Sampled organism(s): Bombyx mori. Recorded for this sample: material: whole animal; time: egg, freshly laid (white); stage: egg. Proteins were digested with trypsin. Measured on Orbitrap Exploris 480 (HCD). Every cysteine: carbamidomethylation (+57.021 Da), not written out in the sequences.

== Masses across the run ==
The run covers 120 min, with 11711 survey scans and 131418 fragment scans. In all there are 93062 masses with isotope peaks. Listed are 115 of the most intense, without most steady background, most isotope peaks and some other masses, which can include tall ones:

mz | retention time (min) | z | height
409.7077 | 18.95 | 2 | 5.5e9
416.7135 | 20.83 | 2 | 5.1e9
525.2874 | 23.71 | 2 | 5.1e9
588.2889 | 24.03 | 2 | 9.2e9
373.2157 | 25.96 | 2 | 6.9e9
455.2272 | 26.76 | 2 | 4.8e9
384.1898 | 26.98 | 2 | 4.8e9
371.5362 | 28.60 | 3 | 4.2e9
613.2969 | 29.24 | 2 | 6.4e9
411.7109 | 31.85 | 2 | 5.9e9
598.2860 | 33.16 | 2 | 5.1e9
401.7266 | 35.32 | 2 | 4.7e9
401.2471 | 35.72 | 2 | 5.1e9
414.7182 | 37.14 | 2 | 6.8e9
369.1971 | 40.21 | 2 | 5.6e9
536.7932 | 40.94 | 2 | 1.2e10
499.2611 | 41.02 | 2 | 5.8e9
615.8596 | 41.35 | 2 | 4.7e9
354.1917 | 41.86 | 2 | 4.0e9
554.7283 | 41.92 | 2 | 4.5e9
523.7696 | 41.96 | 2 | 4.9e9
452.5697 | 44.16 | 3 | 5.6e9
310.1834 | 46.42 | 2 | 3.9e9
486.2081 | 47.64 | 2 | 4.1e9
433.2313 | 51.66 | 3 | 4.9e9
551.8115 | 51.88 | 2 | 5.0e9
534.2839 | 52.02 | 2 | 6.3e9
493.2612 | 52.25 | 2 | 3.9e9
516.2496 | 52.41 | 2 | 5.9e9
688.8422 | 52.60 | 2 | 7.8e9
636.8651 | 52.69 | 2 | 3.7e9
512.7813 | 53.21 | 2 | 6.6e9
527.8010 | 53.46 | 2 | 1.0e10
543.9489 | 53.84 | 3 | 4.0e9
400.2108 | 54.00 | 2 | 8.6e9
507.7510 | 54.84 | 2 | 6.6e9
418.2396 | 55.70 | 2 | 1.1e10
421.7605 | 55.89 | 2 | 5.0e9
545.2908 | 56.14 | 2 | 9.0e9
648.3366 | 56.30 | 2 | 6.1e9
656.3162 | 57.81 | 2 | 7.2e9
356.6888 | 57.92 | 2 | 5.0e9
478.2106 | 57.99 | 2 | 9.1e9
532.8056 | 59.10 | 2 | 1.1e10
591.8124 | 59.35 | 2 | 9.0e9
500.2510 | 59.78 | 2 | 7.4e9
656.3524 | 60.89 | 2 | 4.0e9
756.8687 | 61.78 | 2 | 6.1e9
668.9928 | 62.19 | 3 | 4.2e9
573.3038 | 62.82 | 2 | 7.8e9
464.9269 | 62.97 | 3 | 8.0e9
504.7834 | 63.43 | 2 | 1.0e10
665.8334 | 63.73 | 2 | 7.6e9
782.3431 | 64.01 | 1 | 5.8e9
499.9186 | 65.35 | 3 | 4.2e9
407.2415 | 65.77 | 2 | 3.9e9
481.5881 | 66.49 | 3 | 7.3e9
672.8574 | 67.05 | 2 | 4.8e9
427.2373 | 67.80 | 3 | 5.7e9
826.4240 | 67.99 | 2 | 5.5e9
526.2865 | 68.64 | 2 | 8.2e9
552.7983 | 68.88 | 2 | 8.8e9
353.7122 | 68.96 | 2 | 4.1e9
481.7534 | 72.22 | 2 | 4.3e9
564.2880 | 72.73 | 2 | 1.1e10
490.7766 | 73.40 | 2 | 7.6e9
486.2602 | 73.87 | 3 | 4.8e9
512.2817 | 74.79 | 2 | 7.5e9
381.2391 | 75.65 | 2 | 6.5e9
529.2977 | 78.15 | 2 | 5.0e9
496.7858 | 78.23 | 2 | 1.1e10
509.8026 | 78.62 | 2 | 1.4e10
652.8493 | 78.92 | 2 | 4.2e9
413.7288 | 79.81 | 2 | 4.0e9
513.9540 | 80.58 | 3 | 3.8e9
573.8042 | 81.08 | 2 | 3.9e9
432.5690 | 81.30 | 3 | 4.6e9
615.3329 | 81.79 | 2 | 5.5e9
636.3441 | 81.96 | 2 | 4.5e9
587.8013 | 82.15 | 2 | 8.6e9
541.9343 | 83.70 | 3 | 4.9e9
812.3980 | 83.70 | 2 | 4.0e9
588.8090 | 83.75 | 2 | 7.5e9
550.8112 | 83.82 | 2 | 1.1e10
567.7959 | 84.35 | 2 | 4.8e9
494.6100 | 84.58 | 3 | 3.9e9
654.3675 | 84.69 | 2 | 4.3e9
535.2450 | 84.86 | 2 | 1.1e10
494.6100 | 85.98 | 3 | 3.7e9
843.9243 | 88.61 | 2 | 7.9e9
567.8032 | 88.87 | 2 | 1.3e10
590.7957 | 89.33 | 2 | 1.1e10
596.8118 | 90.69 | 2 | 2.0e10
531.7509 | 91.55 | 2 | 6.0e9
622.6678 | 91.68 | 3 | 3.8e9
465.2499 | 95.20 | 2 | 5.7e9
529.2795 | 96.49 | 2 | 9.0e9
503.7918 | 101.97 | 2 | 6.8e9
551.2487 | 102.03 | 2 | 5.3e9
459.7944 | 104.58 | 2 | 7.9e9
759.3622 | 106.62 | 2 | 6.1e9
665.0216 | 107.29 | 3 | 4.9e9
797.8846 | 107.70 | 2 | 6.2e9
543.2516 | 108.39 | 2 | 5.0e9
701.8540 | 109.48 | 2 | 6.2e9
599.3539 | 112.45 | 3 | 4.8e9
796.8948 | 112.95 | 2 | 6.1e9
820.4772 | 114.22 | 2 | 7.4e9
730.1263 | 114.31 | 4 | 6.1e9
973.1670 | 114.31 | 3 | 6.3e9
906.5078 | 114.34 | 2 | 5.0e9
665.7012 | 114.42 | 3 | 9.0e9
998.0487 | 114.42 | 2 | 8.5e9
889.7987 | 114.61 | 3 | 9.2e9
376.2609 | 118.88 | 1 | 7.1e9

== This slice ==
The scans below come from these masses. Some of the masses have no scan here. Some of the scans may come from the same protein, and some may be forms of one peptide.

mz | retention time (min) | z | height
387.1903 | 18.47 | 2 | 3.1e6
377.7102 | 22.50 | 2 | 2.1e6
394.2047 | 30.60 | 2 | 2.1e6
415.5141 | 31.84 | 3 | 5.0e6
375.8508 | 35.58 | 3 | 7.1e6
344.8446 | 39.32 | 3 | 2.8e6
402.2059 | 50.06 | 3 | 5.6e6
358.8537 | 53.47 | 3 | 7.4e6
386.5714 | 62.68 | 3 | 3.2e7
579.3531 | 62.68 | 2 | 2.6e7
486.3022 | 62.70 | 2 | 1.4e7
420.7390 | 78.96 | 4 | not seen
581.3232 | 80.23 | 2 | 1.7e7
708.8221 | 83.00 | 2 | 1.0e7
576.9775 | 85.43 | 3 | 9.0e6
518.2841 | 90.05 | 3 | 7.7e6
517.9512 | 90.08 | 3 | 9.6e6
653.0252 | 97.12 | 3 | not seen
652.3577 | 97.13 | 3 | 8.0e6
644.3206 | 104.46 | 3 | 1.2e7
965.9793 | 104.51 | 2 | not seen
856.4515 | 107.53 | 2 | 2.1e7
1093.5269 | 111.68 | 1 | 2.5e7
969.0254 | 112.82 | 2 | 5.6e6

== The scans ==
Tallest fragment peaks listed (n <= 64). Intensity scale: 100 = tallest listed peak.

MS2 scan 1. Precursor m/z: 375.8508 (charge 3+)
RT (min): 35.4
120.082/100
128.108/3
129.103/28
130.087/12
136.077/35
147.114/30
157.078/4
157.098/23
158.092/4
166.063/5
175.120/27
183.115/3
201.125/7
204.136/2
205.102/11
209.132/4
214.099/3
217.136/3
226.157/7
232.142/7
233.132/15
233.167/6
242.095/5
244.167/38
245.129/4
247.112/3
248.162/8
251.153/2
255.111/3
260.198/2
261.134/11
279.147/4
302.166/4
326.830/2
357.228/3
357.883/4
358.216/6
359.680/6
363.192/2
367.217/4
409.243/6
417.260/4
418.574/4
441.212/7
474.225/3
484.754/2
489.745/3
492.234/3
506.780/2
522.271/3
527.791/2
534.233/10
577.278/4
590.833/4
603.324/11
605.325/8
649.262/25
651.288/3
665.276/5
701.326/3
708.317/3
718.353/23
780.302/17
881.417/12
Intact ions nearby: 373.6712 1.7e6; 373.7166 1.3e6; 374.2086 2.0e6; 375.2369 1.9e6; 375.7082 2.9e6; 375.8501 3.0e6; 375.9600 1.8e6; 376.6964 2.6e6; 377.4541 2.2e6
Best candidate: FPYN[Deamidated]GENKR, probability 99%
Ions assigned:
| m/z | ion |
|---|---|
| 175.120 | y1 |
| 417.260 | y3 |
| 209.132 | y3++ |
| 603.324 | y5 |
| 302.166 | y5++ |
| 718.353 | y6 |
| 359.680 | y6++ |
| 881.417 | y7 |
| 441.212 | y7++ |
| 326.830 | y8+++ |
| 245.129 | b2 |
| 158.092 | y1-NH3 |
| 701.326 | y6-NH3 |
| 217.136 | a2 |
| 120.082 | imm F |
| 136.077 | imm Y |

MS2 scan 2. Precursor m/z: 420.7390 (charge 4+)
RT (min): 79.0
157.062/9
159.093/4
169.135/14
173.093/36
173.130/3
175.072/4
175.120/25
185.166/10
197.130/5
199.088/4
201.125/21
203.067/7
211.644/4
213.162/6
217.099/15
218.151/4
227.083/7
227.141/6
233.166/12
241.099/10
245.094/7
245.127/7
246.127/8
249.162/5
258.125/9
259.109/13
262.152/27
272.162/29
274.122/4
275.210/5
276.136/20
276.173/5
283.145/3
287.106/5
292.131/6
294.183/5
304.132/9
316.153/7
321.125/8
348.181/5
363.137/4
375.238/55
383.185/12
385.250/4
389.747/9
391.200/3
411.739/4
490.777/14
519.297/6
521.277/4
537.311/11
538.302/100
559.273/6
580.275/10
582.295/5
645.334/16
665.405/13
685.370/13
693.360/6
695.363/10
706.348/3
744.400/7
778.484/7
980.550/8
Best candidate: TAVLSDISDIKDFKK, probability 99%
Ions assigned:
| m/z | ion |
|---|---|
| 275.210 | y2 |
| 211.644 | y3++ |
| 537.311 | y4 |
| 665.405 | y5 |
| 778.484 | y6 |
| 389.747 | y6++ |
| 980.550 | y8 |
| 490.777 | y8++ |
| 173.093 | b2 |
| 272.162 | b3 |
| 385.250 | b4 |
| 519.297 | y4-H2O |
| 316.153 | internal-LSD |
| 391.200 | internal-KDF |

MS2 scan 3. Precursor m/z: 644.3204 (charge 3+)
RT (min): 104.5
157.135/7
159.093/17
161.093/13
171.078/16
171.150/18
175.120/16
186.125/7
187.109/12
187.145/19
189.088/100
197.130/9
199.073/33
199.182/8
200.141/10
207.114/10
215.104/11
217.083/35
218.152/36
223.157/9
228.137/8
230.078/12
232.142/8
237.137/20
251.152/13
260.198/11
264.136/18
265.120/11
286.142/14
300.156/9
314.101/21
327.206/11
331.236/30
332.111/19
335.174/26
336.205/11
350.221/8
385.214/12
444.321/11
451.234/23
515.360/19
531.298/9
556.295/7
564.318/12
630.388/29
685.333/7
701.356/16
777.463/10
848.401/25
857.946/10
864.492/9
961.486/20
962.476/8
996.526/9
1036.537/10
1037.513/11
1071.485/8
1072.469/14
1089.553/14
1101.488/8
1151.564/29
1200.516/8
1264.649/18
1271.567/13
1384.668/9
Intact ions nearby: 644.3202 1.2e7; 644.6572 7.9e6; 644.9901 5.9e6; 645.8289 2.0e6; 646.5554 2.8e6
Best candidate: DTDVVHLN[Deamidated]GDSFDAILAK, probability 98%
Ions assigned:
| m/z | ion |
|---|---|
| 218.152 | y2 |
| 331.236 | y3 |
| 444.321 | y4 |
| 515.360 | y5 |
| 630.388 | y6 |
| 864.492 | y8 |
| 1036.537 | y10 |
| 1151.564 | y11 |
| 1264.649 | y12 |
| 701.356 | y13++ |
| 857.946 | y16++ |
| 217.083 | b2 |
| 332.111 | b3 |
| 200.141 | y2-H2O |
| 199.073 | b2-H2O |
| 314.101 | b3-H2O |
| 848.401 | b16-H2O++ |
| 189.088 | a2 |
| 187.109 | internal-DV-CO |
| 215.104 | internal-DV |
| 223.157 | internal-HL-CO |
| 237.137 | internal-VH |
| 251.152 | internal-HL |
| 286.142 | internal-LN[Deamidated]G |
| 300.156 | internal-DAI |
| 336.205 | internal-VVH |
| 350.221 | internal-VHL |
| 451.234 | internal-DVVH |

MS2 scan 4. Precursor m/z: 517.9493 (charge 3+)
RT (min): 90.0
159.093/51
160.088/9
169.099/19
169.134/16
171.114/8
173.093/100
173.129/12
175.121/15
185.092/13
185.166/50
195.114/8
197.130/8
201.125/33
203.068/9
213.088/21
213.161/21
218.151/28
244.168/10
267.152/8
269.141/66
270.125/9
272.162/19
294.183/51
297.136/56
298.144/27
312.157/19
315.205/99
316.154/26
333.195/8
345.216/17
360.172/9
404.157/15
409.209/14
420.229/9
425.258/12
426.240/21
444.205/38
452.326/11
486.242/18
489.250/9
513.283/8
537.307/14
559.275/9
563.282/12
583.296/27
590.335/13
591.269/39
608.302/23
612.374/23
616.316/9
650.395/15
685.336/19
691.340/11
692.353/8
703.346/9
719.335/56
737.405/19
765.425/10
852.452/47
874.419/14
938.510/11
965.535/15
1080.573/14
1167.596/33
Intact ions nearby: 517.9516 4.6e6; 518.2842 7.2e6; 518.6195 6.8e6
Against scan 2, this peptide measures about 128.10 Da lighter. The peaks in common include scan 2's b2 and b3. Moved by the same mass: that scan's y4 to 409.209 (y3 here), y5 to 537.307 (y4 here), y6 to 650.395 (y5 here), y8 to 852.452 (y7 here).
Best candidate: TAVLSDISDIKDFK, probability 99%
Ions assigned:
| m/z | ion |
|---|---|
| 294.183 | y2 |
| 409.209 | y3 |
| 537.307 | y4 |
| 650.395 | y5 |
| 765.425 | y6 |
| 852.452 | y7 |
| 965.535 | y8 |
| 1080.573 | y9 |
| 1167.596 | y10 |
| 173.093 | b2 |
| 272.162 | b3 |
| 244.168 | a3 |
| 298.144 | internal-LSD-H2O |
| 316.154 | internal-LSD |

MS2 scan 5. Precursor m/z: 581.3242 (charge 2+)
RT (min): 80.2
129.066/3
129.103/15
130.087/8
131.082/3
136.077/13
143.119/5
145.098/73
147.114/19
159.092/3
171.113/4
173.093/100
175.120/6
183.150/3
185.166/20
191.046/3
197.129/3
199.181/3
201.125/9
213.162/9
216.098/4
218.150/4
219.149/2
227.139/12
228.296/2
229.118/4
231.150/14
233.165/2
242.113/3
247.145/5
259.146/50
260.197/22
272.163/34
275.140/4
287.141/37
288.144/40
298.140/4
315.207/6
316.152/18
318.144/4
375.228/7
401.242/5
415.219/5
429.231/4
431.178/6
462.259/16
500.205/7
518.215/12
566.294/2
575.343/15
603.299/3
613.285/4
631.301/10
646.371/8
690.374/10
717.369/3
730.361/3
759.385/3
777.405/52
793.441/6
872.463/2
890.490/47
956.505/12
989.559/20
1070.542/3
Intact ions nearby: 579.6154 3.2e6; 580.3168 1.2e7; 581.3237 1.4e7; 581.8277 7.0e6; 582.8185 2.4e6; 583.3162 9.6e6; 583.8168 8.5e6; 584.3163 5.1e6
Against scan 4, the neutral mass is about 390.19 Da lighter. The peaks in common include that scan's b2 and b3. Moved by the same mass: that scan's y4 to 147.114 (y1 here), y5 to 260.197 (y2 here), y6 to 375.228 (y3 here), y7 to 462.259 (y4 here), y8 to 575.343 (y5 here).
Best candidate: TAVLSDISDIK, probability 99%
Ions assigned:
| m/z | ion |
|---|---|
| 147.114 | y1 |
| 260.197 | y2 |
| 375.228 | y3 |
| 462.259 | y4 |
| 575.343 | y5 |
| 690.374 | y6 |
| 777.405 | y7 |
| 890.490 | y8 |
| 989.559 | y9 |
| 173.093 | b2 |
| 272.163 | b3 |
| 129.103 | y1-H2O |
| 130.087 | y1-NH3 |
| 145.098 | a2 |
| 143.119 | internal-AV-CO |
| 171.113 | internal-AV |
| 185.166 | internal-VL-CO |
| 201.125 | internal-LS |
| 213.162 | internal-VL |
| 229.118 | internal-DI |
| 298.140 | internal-LSD-H2O |
| 316.152 | internal-LSD |
| 415.219 | internal-VLSD |
| 431.178 | internal-DISD |

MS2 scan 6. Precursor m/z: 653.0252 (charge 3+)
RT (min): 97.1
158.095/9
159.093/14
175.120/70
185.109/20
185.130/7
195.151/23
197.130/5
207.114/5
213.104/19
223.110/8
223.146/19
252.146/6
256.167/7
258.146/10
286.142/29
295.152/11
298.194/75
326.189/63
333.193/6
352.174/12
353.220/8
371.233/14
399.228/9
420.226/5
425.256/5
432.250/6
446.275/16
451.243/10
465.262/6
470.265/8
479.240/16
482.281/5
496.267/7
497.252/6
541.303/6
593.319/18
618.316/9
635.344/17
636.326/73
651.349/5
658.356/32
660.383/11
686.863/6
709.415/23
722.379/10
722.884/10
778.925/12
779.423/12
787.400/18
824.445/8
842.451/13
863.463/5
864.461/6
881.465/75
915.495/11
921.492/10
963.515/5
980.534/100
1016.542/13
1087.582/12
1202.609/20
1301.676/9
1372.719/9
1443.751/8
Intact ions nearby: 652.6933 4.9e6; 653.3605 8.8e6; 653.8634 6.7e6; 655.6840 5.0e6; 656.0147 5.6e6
Best candidate: IN[Deamidated]GILAAVDATKEPDLASR with an M+2 precursor, probability 90%
Ions assigned:
| m/z | ion |
|---|---|
| 175.120 | y1 |
| 333.193 | y3 |
| 446.275 | y4 |
| 658.356 | y6 |
| 787.400 | y7 |
| 915.495 | y8 |
| 1016.542 | y9 |
| 1087.582 | y10 |
| 1202.609 | y11 |
| 1301.676 | y12 |
| 651.349 | y12++ |
| 1372.719 | y13 |
| 686.863 | y13++ |
| 1443.751 | y14 |
| 722.379 | y14++ |
| 778.925 | y15++ |
| 921.492 | y18++ |
| 286.142 | b3 |
| 399.228 | b4 |
| 158.095 | y1-NH3 |
| 258.146 | a3 |
| 371.233 | a4 |
| 256.167 | internal-LAA |
| 722.884 | y14++ isotope |
| 779.423 | y15++ isotope |

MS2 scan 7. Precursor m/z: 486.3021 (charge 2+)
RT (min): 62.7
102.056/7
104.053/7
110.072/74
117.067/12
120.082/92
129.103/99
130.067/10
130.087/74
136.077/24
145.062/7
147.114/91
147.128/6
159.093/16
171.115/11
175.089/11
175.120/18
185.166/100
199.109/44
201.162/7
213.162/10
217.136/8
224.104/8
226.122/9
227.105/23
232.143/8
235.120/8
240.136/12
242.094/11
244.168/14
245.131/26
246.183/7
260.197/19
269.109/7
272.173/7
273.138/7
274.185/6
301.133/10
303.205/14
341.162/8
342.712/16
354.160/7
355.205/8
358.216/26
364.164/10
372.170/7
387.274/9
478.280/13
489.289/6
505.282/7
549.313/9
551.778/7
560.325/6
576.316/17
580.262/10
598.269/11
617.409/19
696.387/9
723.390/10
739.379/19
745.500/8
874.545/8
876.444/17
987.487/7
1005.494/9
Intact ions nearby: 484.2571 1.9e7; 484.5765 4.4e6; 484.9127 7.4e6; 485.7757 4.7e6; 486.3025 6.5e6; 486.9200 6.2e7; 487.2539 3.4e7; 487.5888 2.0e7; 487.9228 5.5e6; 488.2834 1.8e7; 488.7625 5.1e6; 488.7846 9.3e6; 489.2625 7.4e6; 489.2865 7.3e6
Best candidate: PEKPFILK, probability 99%
Ions assigned:
| m/z | ion |
|---|---|
| 147.114 | y1 |
| 260.197 | y2 |
| 617.409 | y5 |
| 745.500 | y6 |
| 874.545 | y7 |
| 227.105 | b2 |
| 355.205 | b3 |
| 129.103 | y1-H2O |
| 130.087 | y1-NH3 |
| 199.109 | a2 |
| 358.216 | internal-PFI |
| 102.056 | imm E |
| 120.082 | imm F |

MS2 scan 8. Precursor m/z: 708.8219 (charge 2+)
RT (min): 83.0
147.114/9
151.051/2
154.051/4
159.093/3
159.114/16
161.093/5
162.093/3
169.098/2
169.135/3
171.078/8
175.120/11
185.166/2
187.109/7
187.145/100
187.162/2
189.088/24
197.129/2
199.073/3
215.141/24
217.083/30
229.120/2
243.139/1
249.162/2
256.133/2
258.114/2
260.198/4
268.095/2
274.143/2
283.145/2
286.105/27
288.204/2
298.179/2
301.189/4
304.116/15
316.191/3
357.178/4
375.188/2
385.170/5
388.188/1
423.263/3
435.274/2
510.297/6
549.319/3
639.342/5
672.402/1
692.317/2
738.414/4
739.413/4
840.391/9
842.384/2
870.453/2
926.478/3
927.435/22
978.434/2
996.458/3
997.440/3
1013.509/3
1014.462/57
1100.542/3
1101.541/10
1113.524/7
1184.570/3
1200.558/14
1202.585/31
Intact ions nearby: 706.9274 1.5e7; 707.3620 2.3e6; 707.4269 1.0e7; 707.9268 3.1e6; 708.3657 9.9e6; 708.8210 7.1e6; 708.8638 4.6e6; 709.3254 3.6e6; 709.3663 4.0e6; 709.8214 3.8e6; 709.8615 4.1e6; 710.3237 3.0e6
Best candidate: SESVSSMCNFLR, probability 99%
Ions assigned:
| m/z | ion |
|---|---|
| 175.120 | y1 |
| 288.204 | y2 |
| 435.274 | y3 |
| 549.319 | y4 |
| 840.391 | y6 |
| 1014.462 | y8 |
| 1113.524 | y9 |
| 1200.558 | y10 |
| 217.083 | b2 |
| 304.116 | b3 |
| 692.317 | y5-NH3 |
| 199.073 | b2-H2O |
| 286.105 | b3-H2O |
| 189.088 | a2 |
| 159.114 | internal-SV-CO |
| 169.098 | internal-SV-H2O |
| 187.109 | internal-SV |
| 256.133 | internal-SVS-H2O |
| 274.143 | internal-SVS |

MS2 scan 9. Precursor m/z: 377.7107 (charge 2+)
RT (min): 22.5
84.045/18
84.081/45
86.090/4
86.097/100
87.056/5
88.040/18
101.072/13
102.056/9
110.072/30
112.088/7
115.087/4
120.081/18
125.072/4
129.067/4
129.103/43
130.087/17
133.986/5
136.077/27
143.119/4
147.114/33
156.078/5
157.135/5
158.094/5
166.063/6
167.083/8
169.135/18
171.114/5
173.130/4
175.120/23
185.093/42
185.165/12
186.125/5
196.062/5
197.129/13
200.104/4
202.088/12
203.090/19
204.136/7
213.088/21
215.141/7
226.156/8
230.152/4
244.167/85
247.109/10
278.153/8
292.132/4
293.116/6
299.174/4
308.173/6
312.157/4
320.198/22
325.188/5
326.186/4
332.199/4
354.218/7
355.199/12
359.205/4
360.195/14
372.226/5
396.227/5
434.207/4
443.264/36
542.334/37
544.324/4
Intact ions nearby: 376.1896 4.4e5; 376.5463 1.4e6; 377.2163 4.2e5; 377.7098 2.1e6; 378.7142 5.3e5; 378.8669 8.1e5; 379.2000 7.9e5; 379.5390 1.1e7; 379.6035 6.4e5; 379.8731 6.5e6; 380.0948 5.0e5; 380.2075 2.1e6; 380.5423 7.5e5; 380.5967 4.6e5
Best candidate: DPVAQPK, probability 99%
Ions assigned:
| m/z | ion |
|---|---|
| 147.114 | y1 |
| 244.167 | y2 |
| 372.226 | y3 |
| 443.264 | y4 |
| 542.334 | y5 |
| 320.198 | y6++ |
| 213.088 | b2 |
| 312.157 | b3 |
| 129.103 | y1-H2O |
| 130.087 | y1-NH3 |
| 226.156 | y2-H2O |
| 354.218 | y3-H2O |
| 355.199 | y3-NH3 |
| 88.040 | a1 |
| 185.093 | a2 |
| 299.174 | internal-VAQ |
| 396.227 | internal-PVAQ |
| 84.045 | imm Q-NH3 |
| 84.081 | imm K-NH3 |
| 101.072 | imm Q |

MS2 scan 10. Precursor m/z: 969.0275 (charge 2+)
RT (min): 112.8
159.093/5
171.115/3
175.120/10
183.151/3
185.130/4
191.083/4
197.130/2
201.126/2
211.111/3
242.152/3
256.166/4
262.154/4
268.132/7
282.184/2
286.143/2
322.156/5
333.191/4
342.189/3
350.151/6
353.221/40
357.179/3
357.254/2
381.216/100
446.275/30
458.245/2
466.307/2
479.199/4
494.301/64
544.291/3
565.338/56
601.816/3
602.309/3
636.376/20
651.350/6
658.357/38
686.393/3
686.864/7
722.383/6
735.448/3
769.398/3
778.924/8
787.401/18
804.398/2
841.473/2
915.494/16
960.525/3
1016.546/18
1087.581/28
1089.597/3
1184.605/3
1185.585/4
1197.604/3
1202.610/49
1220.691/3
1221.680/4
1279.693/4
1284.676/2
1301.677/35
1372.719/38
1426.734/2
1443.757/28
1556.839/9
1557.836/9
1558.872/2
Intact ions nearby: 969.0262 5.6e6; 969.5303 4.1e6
Best candidate: IN[Ammonia-loss]GILAAVDATKEPDLASR, probability 70%
Ions assigned:
| m/z | ion |
|---|---|
| 175.120 | y1 |
| 262.154 | y2 |
| 333.191 | y3 |
| 446.275 | y4 |
| 658.357 | y6 |
| 787.401 | y7 |
| 915.494 | y8 |
| 1016.546 | y9 |
| 1087.581 | y10 |
| 544.291 | y10++ |
| 1202.610 | y11 |
| 1301.677 | y12 |
| 651.350 | y12++ |
| 1372.719 | y13 |
| 686.864 | y13++ |
| 1443.757 | y14 |
| 722.383 | y14++ |
| 1556.839 | y15 |
| 778.924 | y15++ |
| 211.111 | b2 |
| 268.132 | b3 |
| 381.216 | b4 |
| 494.301 | b5 |
| 565.338 | b6 |
| 636.376 | b7 |
| 735.448 | b8 |
| 1279.693 | b13 |
| 769.398 | y7-H2O |
| 1184.605 | y11-H2O |
| 1185.585 | y11-NH3 |
| 1426.734 | y14-NH3 |
| 353.221 | a4 |
| 466.307 | a5 |
| 171.115 | internal-GI |
| 185.130 | internal-LA |
| 242.152 | internal-AAV |
| 256.166 | internal-LAA |
| 286.143 | internal-AVD |
| 357.179 | internal-AAVD |
| 1557.836 | y15 isotope |

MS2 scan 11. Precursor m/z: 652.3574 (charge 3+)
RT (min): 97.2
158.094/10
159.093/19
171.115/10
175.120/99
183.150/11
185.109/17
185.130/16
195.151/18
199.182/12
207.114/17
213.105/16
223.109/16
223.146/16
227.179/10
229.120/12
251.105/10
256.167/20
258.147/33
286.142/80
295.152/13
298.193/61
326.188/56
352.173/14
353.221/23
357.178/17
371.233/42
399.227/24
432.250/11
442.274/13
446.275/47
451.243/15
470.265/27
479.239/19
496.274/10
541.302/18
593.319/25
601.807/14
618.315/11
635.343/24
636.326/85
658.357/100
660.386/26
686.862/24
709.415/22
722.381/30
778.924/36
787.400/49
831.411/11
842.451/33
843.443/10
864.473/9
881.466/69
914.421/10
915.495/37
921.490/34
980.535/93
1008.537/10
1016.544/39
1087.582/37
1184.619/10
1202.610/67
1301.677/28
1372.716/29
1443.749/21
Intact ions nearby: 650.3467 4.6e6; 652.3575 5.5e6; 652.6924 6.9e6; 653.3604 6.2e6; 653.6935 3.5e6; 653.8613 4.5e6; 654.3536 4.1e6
Best candidate: IN[Deamidated]GILAAVDATKEPDLASR, probability 99%
Ions assigned:
| m/z | ion |
|---|---|
| 175.120 | y1 |
| 446.275 | y4 |
| 658.357 | y6 |
| 787.400 | y7 |
| 915.495 | y8 |
| 1016.544 | y9 |
| 1087.582 | y10 |
| 1202.610 | y11 |
| 601.807 | y11++ |
| 1301.677 | y12 |
| 1372.716 | y13 |
| 686.862 | y13++ |
| 1443.749 | y14 |
| 722.381 | y14++ |
| 778.924 | y15++ |
| 921.490 | y18++ |
| 229.120 | b2 |
| 286.142 | b3 |
| 399.227 | b4 |
| 158.094 | y1-NH3 |
| 258.147 | a3 |
| 371.233 | a4 |
| 171.115 | internal-GI |
| 185.130 | internal-LA |
| 199.182 | internal-IL-CO |
| 227.179 | internal-IL |
| 256.167 | internal-LAA |
| 357.178 | internal-AAVD |

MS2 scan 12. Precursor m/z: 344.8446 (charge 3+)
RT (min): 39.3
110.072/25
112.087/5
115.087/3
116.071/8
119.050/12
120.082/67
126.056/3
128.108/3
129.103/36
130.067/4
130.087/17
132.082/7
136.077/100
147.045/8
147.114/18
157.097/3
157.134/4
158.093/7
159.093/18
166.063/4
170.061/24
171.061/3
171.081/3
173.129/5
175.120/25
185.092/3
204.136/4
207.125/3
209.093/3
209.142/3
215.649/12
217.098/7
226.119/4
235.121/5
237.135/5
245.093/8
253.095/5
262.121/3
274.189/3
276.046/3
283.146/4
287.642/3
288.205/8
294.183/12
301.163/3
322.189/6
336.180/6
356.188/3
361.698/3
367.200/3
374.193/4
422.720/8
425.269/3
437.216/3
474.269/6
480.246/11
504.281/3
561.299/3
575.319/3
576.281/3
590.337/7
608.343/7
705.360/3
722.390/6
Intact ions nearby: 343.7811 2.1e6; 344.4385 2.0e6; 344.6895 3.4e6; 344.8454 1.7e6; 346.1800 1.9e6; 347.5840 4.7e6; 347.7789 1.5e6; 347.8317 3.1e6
Best candidate: YFNKGEFK, probability 98%
Ions assigned:
| m/z | ion |
|---|---|
| 147.114 | y1 |
| 294.183 | y2 |
| 480.246 | y4 |
| 608.343 | y5 |
| 722.390 | y6 |
| 361.698 | y6++ |
| 129.103 | y1-H2O |
| 130.087 | y1-NH3 |
| 590.337 | y5-H2O |
| 705.360 | y6-NH3 |
| 283.146 | a2 |
| 262.121 | internal-FN |
| 120.082 | imm F |
| 136.077 | imm Y |

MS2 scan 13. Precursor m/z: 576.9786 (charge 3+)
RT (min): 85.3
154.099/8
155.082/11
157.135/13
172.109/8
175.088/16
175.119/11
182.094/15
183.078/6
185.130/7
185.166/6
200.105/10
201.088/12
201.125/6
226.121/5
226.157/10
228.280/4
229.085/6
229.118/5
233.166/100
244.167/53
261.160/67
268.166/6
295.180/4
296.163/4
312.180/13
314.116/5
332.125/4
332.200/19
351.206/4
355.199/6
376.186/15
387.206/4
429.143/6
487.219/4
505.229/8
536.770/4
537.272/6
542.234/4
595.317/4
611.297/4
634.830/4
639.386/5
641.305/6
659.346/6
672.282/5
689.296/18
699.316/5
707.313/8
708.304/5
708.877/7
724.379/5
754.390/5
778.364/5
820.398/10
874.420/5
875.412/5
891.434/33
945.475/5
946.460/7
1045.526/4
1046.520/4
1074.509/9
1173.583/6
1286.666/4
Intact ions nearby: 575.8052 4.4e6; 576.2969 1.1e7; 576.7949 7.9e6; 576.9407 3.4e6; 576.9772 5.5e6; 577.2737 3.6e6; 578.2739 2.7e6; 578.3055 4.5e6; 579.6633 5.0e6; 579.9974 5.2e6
Best candidate: QAIVEFMRDPVAQPK, probability 90%
Ions assigned:
| m/z | ion |
|---|---|
| 244.167 | y2 |
| 639.386 | y6 |
| 659.346 | y11++ |
| 708.877 | y12++ |
| 200.105 | b2 |
| 1286.666 | b11 |
| 226.157 | y2-H2O |
| 355.199 | y3-NH3 |
| 182.094 | b2-H2O |
| 183.078 | b2-NH3 |
| 295.180 | b3-H2O |
| 296.163 | b3-NH3 |
| 536.770 | b9-H2O++ |
| 634.830 | b11-H2O++ |
| 172.109 | a2 |
| 268.166 | internal-PVA |

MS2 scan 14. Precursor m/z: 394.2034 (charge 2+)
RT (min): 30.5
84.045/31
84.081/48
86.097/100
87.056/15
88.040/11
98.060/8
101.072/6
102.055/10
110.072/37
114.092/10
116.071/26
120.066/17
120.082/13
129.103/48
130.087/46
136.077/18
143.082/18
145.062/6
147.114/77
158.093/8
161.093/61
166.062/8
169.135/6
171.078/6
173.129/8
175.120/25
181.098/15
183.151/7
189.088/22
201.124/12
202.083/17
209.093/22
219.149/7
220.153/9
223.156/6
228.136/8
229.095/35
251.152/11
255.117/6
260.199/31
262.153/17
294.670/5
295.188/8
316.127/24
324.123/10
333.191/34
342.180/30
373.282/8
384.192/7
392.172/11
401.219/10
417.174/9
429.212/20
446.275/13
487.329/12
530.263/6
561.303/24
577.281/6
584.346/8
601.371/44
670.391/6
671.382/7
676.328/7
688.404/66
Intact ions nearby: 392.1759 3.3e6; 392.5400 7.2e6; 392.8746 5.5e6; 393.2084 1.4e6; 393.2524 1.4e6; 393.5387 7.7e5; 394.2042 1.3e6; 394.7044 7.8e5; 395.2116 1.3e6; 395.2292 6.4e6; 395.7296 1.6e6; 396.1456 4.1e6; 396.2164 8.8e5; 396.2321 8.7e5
Best candidate: EPDLASR, probability 90%
Ions assigned:
| m/z | ion |
|---|---|
| 175.120 | y1 |
| 262.153 | y2 |
| 333.191 | y3 |
| 446.275 | y4 |
| 561.303 | y5 |
| 158.093 | y1-NH3 |
| 209.093 | b2-H2O |
| 324.123 | b3-H2O |
| 102.055 | a1 |
| 84.045 | imm E-H2O |
| 86.097 | imm L/I |
| 88.040 | imm D |

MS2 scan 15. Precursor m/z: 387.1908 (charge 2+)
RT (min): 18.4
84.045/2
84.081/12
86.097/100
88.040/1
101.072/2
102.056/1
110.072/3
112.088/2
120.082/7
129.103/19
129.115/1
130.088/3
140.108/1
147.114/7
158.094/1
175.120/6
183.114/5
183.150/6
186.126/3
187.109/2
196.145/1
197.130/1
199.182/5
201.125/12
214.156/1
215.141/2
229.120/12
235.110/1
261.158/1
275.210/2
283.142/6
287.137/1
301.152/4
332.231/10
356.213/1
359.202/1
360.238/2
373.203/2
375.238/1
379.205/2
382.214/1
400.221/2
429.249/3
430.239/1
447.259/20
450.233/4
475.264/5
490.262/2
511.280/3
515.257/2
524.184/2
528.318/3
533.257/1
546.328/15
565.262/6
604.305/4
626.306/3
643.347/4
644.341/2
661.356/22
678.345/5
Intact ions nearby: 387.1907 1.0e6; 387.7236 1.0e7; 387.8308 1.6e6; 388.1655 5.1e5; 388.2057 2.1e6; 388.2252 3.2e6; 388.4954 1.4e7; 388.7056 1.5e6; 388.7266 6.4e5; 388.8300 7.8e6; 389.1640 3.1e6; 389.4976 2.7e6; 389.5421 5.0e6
Best candidate: FDAGHAR, probability 90%
Ions assigned:
| m/z | ion |
|---|---|
| 175.120 | y1 |
| 511.280 | y5 |
| 626.306 | y6 |
| 158.094 | y1-NH3 |
| 235.110 | a2 |
| 88.040 | imm D |
| 110.072 | imm H |
| 112.088 | imm R-NH3 |
| 120.082 | imm F |
| 129.115 | imm R |

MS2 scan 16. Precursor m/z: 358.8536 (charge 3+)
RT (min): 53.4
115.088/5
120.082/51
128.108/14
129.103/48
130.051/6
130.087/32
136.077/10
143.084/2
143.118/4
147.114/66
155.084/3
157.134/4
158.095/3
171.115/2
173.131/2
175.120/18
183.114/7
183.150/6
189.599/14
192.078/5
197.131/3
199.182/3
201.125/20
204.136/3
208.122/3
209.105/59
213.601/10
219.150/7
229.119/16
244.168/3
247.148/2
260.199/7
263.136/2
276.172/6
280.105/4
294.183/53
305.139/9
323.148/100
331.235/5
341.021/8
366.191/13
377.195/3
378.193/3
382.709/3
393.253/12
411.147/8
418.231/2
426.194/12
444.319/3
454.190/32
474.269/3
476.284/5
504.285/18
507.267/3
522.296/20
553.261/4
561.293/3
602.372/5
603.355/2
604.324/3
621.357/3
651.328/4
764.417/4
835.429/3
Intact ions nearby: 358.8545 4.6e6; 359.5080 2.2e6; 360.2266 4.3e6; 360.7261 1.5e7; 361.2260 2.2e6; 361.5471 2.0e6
Best candidate: AHNMVEVFK, probability 99%
Ions assigned:
| m/z | ion |
|---|---|
| 147.114 | y1 |
| 294.183 | y2 |
| 393.253 | y3 |
| 197.131 | y3++ |
| 522.296 | y4 |
| 209.105 | b2 |
| 323.148 | b3 |
| 454.190 | b4 |
| 553.261 | b5 |
| 129.103 | y1-H2O |
| 130.087 | y1-NH3 |
| 276.172 | y2-H2O |
| 504.285 | y4-H2O |
| 603.355 | y5-H2O |
| 305.139 | b3-H2O |
| 426.194 | a4 |
| 201.125 | internal-VE-CO |
| 219.150 | internal-VF-CO |
| 229.119 | internal-VE |
| 247.148 | internal-VF |
| 120.082 | imm F |

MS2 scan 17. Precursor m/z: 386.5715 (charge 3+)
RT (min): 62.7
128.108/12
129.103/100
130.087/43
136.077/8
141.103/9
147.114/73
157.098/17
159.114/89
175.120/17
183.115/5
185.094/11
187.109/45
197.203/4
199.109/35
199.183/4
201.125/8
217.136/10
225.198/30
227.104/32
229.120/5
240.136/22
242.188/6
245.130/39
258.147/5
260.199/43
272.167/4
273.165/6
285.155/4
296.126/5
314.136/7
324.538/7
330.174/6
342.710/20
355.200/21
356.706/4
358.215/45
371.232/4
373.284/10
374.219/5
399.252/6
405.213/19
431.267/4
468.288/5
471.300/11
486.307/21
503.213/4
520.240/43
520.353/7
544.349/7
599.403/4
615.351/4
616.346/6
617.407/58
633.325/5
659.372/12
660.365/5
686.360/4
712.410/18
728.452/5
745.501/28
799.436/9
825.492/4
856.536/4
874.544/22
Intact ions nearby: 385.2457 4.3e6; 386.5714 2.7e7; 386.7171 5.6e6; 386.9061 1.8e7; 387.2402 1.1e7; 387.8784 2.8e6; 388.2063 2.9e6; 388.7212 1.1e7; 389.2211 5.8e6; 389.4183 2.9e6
Compared with scan 7, the neutral mass is about 186.10 Da heavier. The two peak together, so the shorter may have broken off the longer in the ion source. Shared peaks include scan 7's y1, y2, y5, y6 and y7.
Best candidate: VSPEKPFILK, probability 99%
Ions assigned:
| m/z | ion |
|---|---|
| 147.114 | y1 |
| 260.199 | y2 |
| 373.284 | y3 |
| 520.353 | y4 |
| 617.407 | y5 |
| 745.501 | y6 |
| 874.544 | y7 |
| 486.307 | y8++ |
| 324.538 | y8+++ |
| 187.109 | b2 |
| 129.103 | y1-H2O |
| 130.087 | y1-NH3 |
| 242.188 | y2-H2O |
| 856.536 | y7-H2O |
| 159.114 | a2 |
| 296.126 | internal-SPE-H2O |
| 314.136 | internal-SPE |
| 355.200 | internal-PEK |
| 358.215 | internal-PFI |
| 471.300 | internal-PFIL |
| 712.410 | internal-PEKPFI |

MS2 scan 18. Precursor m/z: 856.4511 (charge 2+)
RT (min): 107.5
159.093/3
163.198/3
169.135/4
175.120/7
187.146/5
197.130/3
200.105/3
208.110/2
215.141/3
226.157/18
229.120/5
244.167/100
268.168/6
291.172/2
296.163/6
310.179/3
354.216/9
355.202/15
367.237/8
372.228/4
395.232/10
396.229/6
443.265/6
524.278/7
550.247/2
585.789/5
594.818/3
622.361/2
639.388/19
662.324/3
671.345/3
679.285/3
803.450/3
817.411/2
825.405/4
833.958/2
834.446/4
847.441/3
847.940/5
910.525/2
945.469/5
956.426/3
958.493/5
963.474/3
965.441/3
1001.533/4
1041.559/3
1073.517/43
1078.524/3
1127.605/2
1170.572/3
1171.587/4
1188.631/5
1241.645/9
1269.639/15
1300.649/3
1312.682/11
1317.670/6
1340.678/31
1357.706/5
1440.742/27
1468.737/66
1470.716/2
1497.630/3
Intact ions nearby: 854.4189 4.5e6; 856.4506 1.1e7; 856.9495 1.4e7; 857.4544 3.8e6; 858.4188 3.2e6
Relative to scan 13, the neutral mass is about 17.03 Da lighter. Recurring here: that scan's y2 and y6. Moved by the same mass: scan 13's b11 to 1269.639.
Best candidate: [Gln->pyro-Glu]-QAIVEFMRDPVAQPK, probability 99%
Ions assigned:
| m/z | ion |
|---|---|
| 244.167 | y2 |
| 372.228 | y3 |
| 443.265 | y4 |
| 639.388 | y6 |
| 910.525 | y8 |
| 1041.559 | y9 |
| 1188.631 | y10 |
| 594.818 | y10++ |
| 1317.670 | y11 |
| 296.163 | b3 |
| 395.232 | b4 |
| 524.278 | b5 |
| 671.345 | b6 |
| 958.493 | b8 |
| 1073.517 | b9 |
| 1170.572 | b10 |
| 585.789 | b10++ |
| 1269.639 | b11 |
| 1340.678 | b12 |
| 1468.737 | b13 |
| 226.157 | y2-H2O |
| 354.216 | y3-H2O |
| 355.202 | y3-NH3 |
| 622.361 | y6-NH3 |
| 1300.649 | y11-NH3 |
| 662.324 | b12-NH3++ |
| 268.168 | a3 |
| 367.237 | a4 |
| 1241.645 | a11 |
| 1312.682 | a12 |
| 1440.742 | a13 |
| 847.441 | p-H2O++ |
| 847.940 | p-NH3++ |
| 169.135 | internal-PV-CO |
| 197.130 | internal-PV |
| 200.105 | internal-AQ |
| 229.120 | internal-VE |
| 396.229 | internal-PVAQ |
| 550.247 | internal-FMRD |

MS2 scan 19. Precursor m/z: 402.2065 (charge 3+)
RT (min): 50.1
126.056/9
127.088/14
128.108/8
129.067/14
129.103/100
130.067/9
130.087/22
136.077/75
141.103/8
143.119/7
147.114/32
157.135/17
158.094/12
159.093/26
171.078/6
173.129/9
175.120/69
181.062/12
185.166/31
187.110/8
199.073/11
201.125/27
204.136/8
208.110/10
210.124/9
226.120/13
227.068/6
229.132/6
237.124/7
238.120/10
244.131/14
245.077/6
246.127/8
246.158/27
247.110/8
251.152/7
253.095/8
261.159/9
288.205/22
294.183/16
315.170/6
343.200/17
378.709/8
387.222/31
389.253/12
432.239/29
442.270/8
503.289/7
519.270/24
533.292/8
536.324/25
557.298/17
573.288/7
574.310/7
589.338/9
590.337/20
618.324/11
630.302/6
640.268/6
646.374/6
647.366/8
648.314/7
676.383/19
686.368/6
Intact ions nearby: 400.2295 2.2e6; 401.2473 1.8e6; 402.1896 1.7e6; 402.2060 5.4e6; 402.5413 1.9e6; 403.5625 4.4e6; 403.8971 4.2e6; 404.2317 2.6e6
Best candidate: KDVVDESWAR, probability 99%
Ions assigned:
| m/z | ion |
|---|---|
| 175.120 | y1 |
| 246.158 | y2 |
| 432.239 | y3 |
| 519.270 | y4 |
| 648.314 | y5 |
| 244.131 | b2 |
| 343.200 | b3 |
| 442.270 | b4 |
| 557.298 | b5 |
| 158.094 | y1-NH3 |
| 229.132 | y2-NH3 |
| 208.110 | y3-NH3++ |
| 630.302 | y5-H2O |
| 226.120 | b2-H2O |
| 159.093 | imm W |

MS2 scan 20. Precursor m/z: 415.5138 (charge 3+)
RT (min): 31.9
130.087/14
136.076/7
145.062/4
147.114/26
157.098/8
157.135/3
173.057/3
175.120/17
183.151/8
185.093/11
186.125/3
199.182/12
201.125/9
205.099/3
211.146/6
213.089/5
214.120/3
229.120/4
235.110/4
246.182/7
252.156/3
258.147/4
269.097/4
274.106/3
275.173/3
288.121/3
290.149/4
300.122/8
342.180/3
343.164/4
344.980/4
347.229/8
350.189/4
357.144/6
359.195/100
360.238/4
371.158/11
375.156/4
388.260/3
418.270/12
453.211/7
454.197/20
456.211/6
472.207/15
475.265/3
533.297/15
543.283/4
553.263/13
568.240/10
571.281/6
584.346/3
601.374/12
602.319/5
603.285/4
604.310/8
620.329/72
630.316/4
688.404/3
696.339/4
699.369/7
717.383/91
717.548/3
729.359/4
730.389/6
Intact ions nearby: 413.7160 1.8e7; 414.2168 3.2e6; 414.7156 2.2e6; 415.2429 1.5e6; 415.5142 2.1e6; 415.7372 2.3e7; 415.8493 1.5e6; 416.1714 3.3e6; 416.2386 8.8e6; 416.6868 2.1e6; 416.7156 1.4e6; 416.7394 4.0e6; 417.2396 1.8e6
Best candidate: DGDFNKDYDR, probability 90%
Ions assigned:
| m/z | ion |
|---|---|
| 175.120 | y1 |
| 290.149 | y2 |
| 453.211 | y3 |
| 568.240 | y4 |
| 696.339 | y5 |
| 173.057 | b2 |
| 145.062 | a2 |
| 136.076 | imm Y |

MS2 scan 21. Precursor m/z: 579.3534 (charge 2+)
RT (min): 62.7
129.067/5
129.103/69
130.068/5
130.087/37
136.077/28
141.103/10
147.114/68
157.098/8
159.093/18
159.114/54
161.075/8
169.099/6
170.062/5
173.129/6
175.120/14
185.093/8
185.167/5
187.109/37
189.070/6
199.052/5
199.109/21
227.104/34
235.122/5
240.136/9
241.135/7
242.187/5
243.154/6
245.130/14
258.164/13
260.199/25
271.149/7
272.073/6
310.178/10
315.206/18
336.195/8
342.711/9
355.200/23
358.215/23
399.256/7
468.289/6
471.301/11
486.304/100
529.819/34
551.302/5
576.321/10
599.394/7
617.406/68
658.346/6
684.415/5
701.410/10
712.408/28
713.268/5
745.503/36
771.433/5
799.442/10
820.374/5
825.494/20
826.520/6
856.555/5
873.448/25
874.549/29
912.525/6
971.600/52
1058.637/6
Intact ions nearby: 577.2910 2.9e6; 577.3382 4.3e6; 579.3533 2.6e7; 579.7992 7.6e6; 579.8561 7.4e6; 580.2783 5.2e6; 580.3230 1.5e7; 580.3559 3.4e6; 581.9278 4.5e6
The same neutral mass as scan 17, in a different charge state and at about the same time. Recurring here: scan 17's b2, y1, y2, y5, y6, y7 and y8++.
Best candidate: VSPEKPFILK, probability 99%
Ions assigned:
| m/z | ion |
|---|---|
| 147.114 | y1 |
| 260.199 | y2 |
| 617.406 | y5 |
| 745.503 | y6 |
| 874.549 | y7 |
| 971.600 | y8 |
| 486.304 | y8++ |
| 1058.637 | y9 |
| 529.819 | y9++ |
| 187.109 | b2 |
| 129.103 | y1-H2O |
| 130.087 | y1-NH3 |
| 242.187 | y2-H2O |
| 169.099 | b2-H2O |
| 159.114 | a2 |
| 157.098 | internal-SP-CO |
| 185.093 | internal-SP |
| 199.109 | internal-PE-CO |
| 227.104 | internal-PE |
| 245.130 | internal-PF |
| 355.200 | internal-PEK |
| 358.215 | internal-PFI |
| 471.301 | internal-PFIL |
| 712.408 | internal-PEKPFI |

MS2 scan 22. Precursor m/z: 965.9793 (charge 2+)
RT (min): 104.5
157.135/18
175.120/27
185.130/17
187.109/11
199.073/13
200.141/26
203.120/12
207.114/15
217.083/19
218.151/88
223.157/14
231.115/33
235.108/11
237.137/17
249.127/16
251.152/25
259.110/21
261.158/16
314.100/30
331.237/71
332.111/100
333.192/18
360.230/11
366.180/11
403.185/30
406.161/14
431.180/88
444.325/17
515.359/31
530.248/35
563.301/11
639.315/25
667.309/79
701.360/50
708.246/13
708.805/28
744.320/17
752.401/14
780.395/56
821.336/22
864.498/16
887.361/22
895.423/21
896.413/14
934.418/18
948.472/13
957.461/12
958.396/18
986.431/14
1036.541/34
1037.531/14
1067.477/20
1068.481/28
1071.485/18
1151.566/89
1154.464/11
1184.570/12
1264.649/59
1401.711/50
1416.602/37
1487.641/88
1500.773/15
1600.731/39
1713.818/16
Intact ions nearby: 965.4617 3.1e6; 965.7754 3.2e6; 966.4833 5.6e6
Same neutral mass as scan 3, in a different charge state and at about the same time. Recurring here: scan 3's y3, y4, y5, y8, y10, y11, y12 and y13++.
Best candidate: DTDVVHLN[Deamidated]GDSFDAILAK, probability 99%
Ions assigned:
| m/z | ion |
|---|---|
| 218.151 | y2 |
| 331.237 | y3 |
| 444.325 | y4 |
| 515.359 | y5 |
| 864.498 | y8 |
| 1036.541 | y10 |
| 1151.566 | y11 |
| 1264.649 | y12 |
| 1401.711 | y13 |
| 701.360 | y13++ |
| 1500.773 | y14 |
| 217.083 | b2 |
| 332.111 | b3 |
| 431.180 | b4 |
| 530.248 | b5 |
| 667.309 | b6 |
| 780.395 | b7 |
| 895.423 | b8 |
| 1067.477 | b10 |
| 1416.602 | b13 |
| 708.805 | b13++ |
| 1487.641 | b14 |
| 744.320 | b14++ |
| 1600.731 | b15 |
| 1713.818 | b16 |
| 200.141 | y2-H2O |
| 199.073 | b2-H2O |
| 314.100 | b3-H2O |
| 403.185 | a4 |
| 639.315 | a6 |
| 752.401 | a7 |
| 957.461 | p-NH3++ |
| 157.135 | internal-AI-CO |
| 185.130 | internal-AI |
| 207.114 | internal-SF-CO |
| 223.157 | internal-HL-CO |
| 235.108 | internal-SF |
| 237.137 | internal-VH |
| 251.152 | internal-HL |
| 366.180 | internal-HLN[Deamidated] |

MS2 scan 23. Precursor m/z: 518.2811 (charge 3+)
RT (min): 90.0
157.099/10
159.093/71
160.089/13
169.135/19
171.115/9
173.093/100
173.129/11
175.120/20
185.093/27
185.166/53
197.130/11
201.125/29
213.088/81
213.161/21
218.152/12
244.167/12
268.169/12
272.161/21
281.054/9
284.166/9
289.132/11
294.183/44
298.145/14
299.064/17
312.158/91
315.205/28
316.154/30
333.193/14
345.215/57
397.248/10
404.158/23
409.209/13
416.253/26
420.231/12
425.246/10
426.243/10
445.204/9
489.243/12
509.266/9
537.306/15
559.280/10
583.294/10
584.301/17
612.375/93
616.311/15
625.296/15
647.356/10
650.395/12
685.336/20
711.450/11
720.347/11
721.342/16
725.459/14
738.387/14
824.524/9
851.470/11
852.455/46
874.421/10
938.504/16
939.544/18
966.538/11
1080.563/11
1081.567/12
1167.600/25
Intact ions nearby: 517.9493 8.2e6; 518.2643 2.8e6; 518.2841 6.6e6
Best candidate: TAVLSDISDIKDFK with an M+1 precursor, probability 90%
Ions assigned:
| m/z | ion |
|---|---|
| 294.183 | y2 |
| 409.209 | y3 |
| 537.306 | y4 |
| 650.395 | y5 |
| 852.455 | y7 |
| 1080.563 | y9 |
| 1167.600 | y10 |
| 584.301 | y10++ |
| 173.093 | b2 |
| 272.161 | b3 |
| 244.167 | a3 |
| 316.154 | internal-LSD |
| 1081.567 | y9 isotope |

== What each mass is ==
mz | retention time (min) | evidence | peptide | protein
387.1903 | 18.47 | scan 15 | FDAGHAR | Thioredoxin domain-containing protein (A0A8R2DM14)
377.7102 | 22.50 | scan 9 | DPVAQPK | Thioredoxin domain-containing protein (A0A8R2DM14)
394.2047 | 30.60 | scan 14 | EPDLASR | Thioredoxin domain-containing protein (A0A8R2DM14)
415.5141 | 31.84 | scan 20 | DGDFNKDYDR | Thioredoxin domain-containing protein (A0A8R2DM14)
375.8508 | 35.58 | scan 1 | FPYN[Deamidated]GENKR | Thioredoxin domain-containing protein (A0A8R2DM14)
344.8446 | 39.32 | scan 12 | YFNKGEFK | Thioredoxin domain-containing protein (A0A8R2DM14)
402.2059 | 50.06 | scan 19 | KDVVDESWAR | Thioredoxin domain-containing protein (A0A8R2DM14)
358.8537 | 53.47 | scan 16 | AHNMVEVFK | Thioredoxin domain-containing protein (A0A8R2DM14)
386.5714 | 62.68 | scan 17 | VSPEKPFILK | Thioredoxin domain-containing protein (A0A8R2DM14)
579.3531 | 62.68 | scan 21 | VSPEKPFILK | Thioredoxin domain-containing protein (A0A8R2DM14)
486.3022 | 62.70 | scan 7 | PEKPFILK | Thioredoxin domain-containing protein (A0A8R2DM14)
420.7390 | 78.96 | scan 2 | TAVLSDISDIKDFKK | Thioredoxin domain-containing protein (A0A8R2DM14)
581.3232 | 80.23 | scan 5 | TAVLSDISDIK | Thioredoxin domain-containing protein (A0A8R2DM14)
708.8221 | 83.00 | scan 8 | SESVSSMCNFLR | Thioredoxin domain-containing protein (A0A8R2DM14)
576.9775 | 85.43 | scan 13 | QAIVEFMRDPVAQPK | Thioredoxin domain-containing protein (A0A8R2DM14)
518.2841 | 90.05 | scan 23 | TAVLSDISDIKDFK with an M+1 precursor | Thioredoxin domain-containing protein (A0A8R2DM14)
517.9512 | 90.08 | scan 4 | TAVLSDISDIKDFK | Thioredoxin domain-containing protein (A0A8R2DM14)
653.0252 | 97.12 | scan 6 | IN[Deamidated]GILAAVDATKEPDLASR with an M+2 precursor | Thioredoxin domain-containing protein (A0A8R2DM14)
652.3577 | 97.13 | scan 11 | IN[Deamidated]GILAAVDATKEPDLASR | Thioredoxin domain-containing protein (A0A8R2DM14)
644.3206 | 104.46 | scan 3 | DTDVVHLN[Deamidated]GDSFDAILAK | Thioredoxin domain-containing protein (A0A8R2DM14)
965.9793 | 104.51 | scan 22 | DTDVVHLN[Deamidated]GDSFDAILAK | Thioredoxin domain-containing protein (A0A8R2DM14)
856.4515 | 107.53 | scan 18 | [Gln->pyro-Glu]-QAIVEFMRDPVAQPK | Thioredoxin domain-containing protein (A0A8R2DM14)
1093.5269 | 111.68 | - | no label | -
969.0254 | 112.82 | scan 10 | IN[Ammonia-loss]GILAAVDATKEPDLASR (uncertain) | Thioredoxin domain-containing protein (A0A8R2DM14), if the peptide is right

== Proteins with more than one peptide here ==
- Scans 1, 2, 3, 4, 5, 6, 7, 8, 9, 11, 12, 13, 14, 15, 16, 17, 18, 19, 20, 21, 22 and 23: 17 peptides of Thioredoxin domain-containing protein (A0A8R2DM14). These scans cover residues 29-43, 62-70, 101-110, 114-135, 242-265, 269-296, 331-349 and 360-374 of its 664 residues. Scan 10 may belong here too.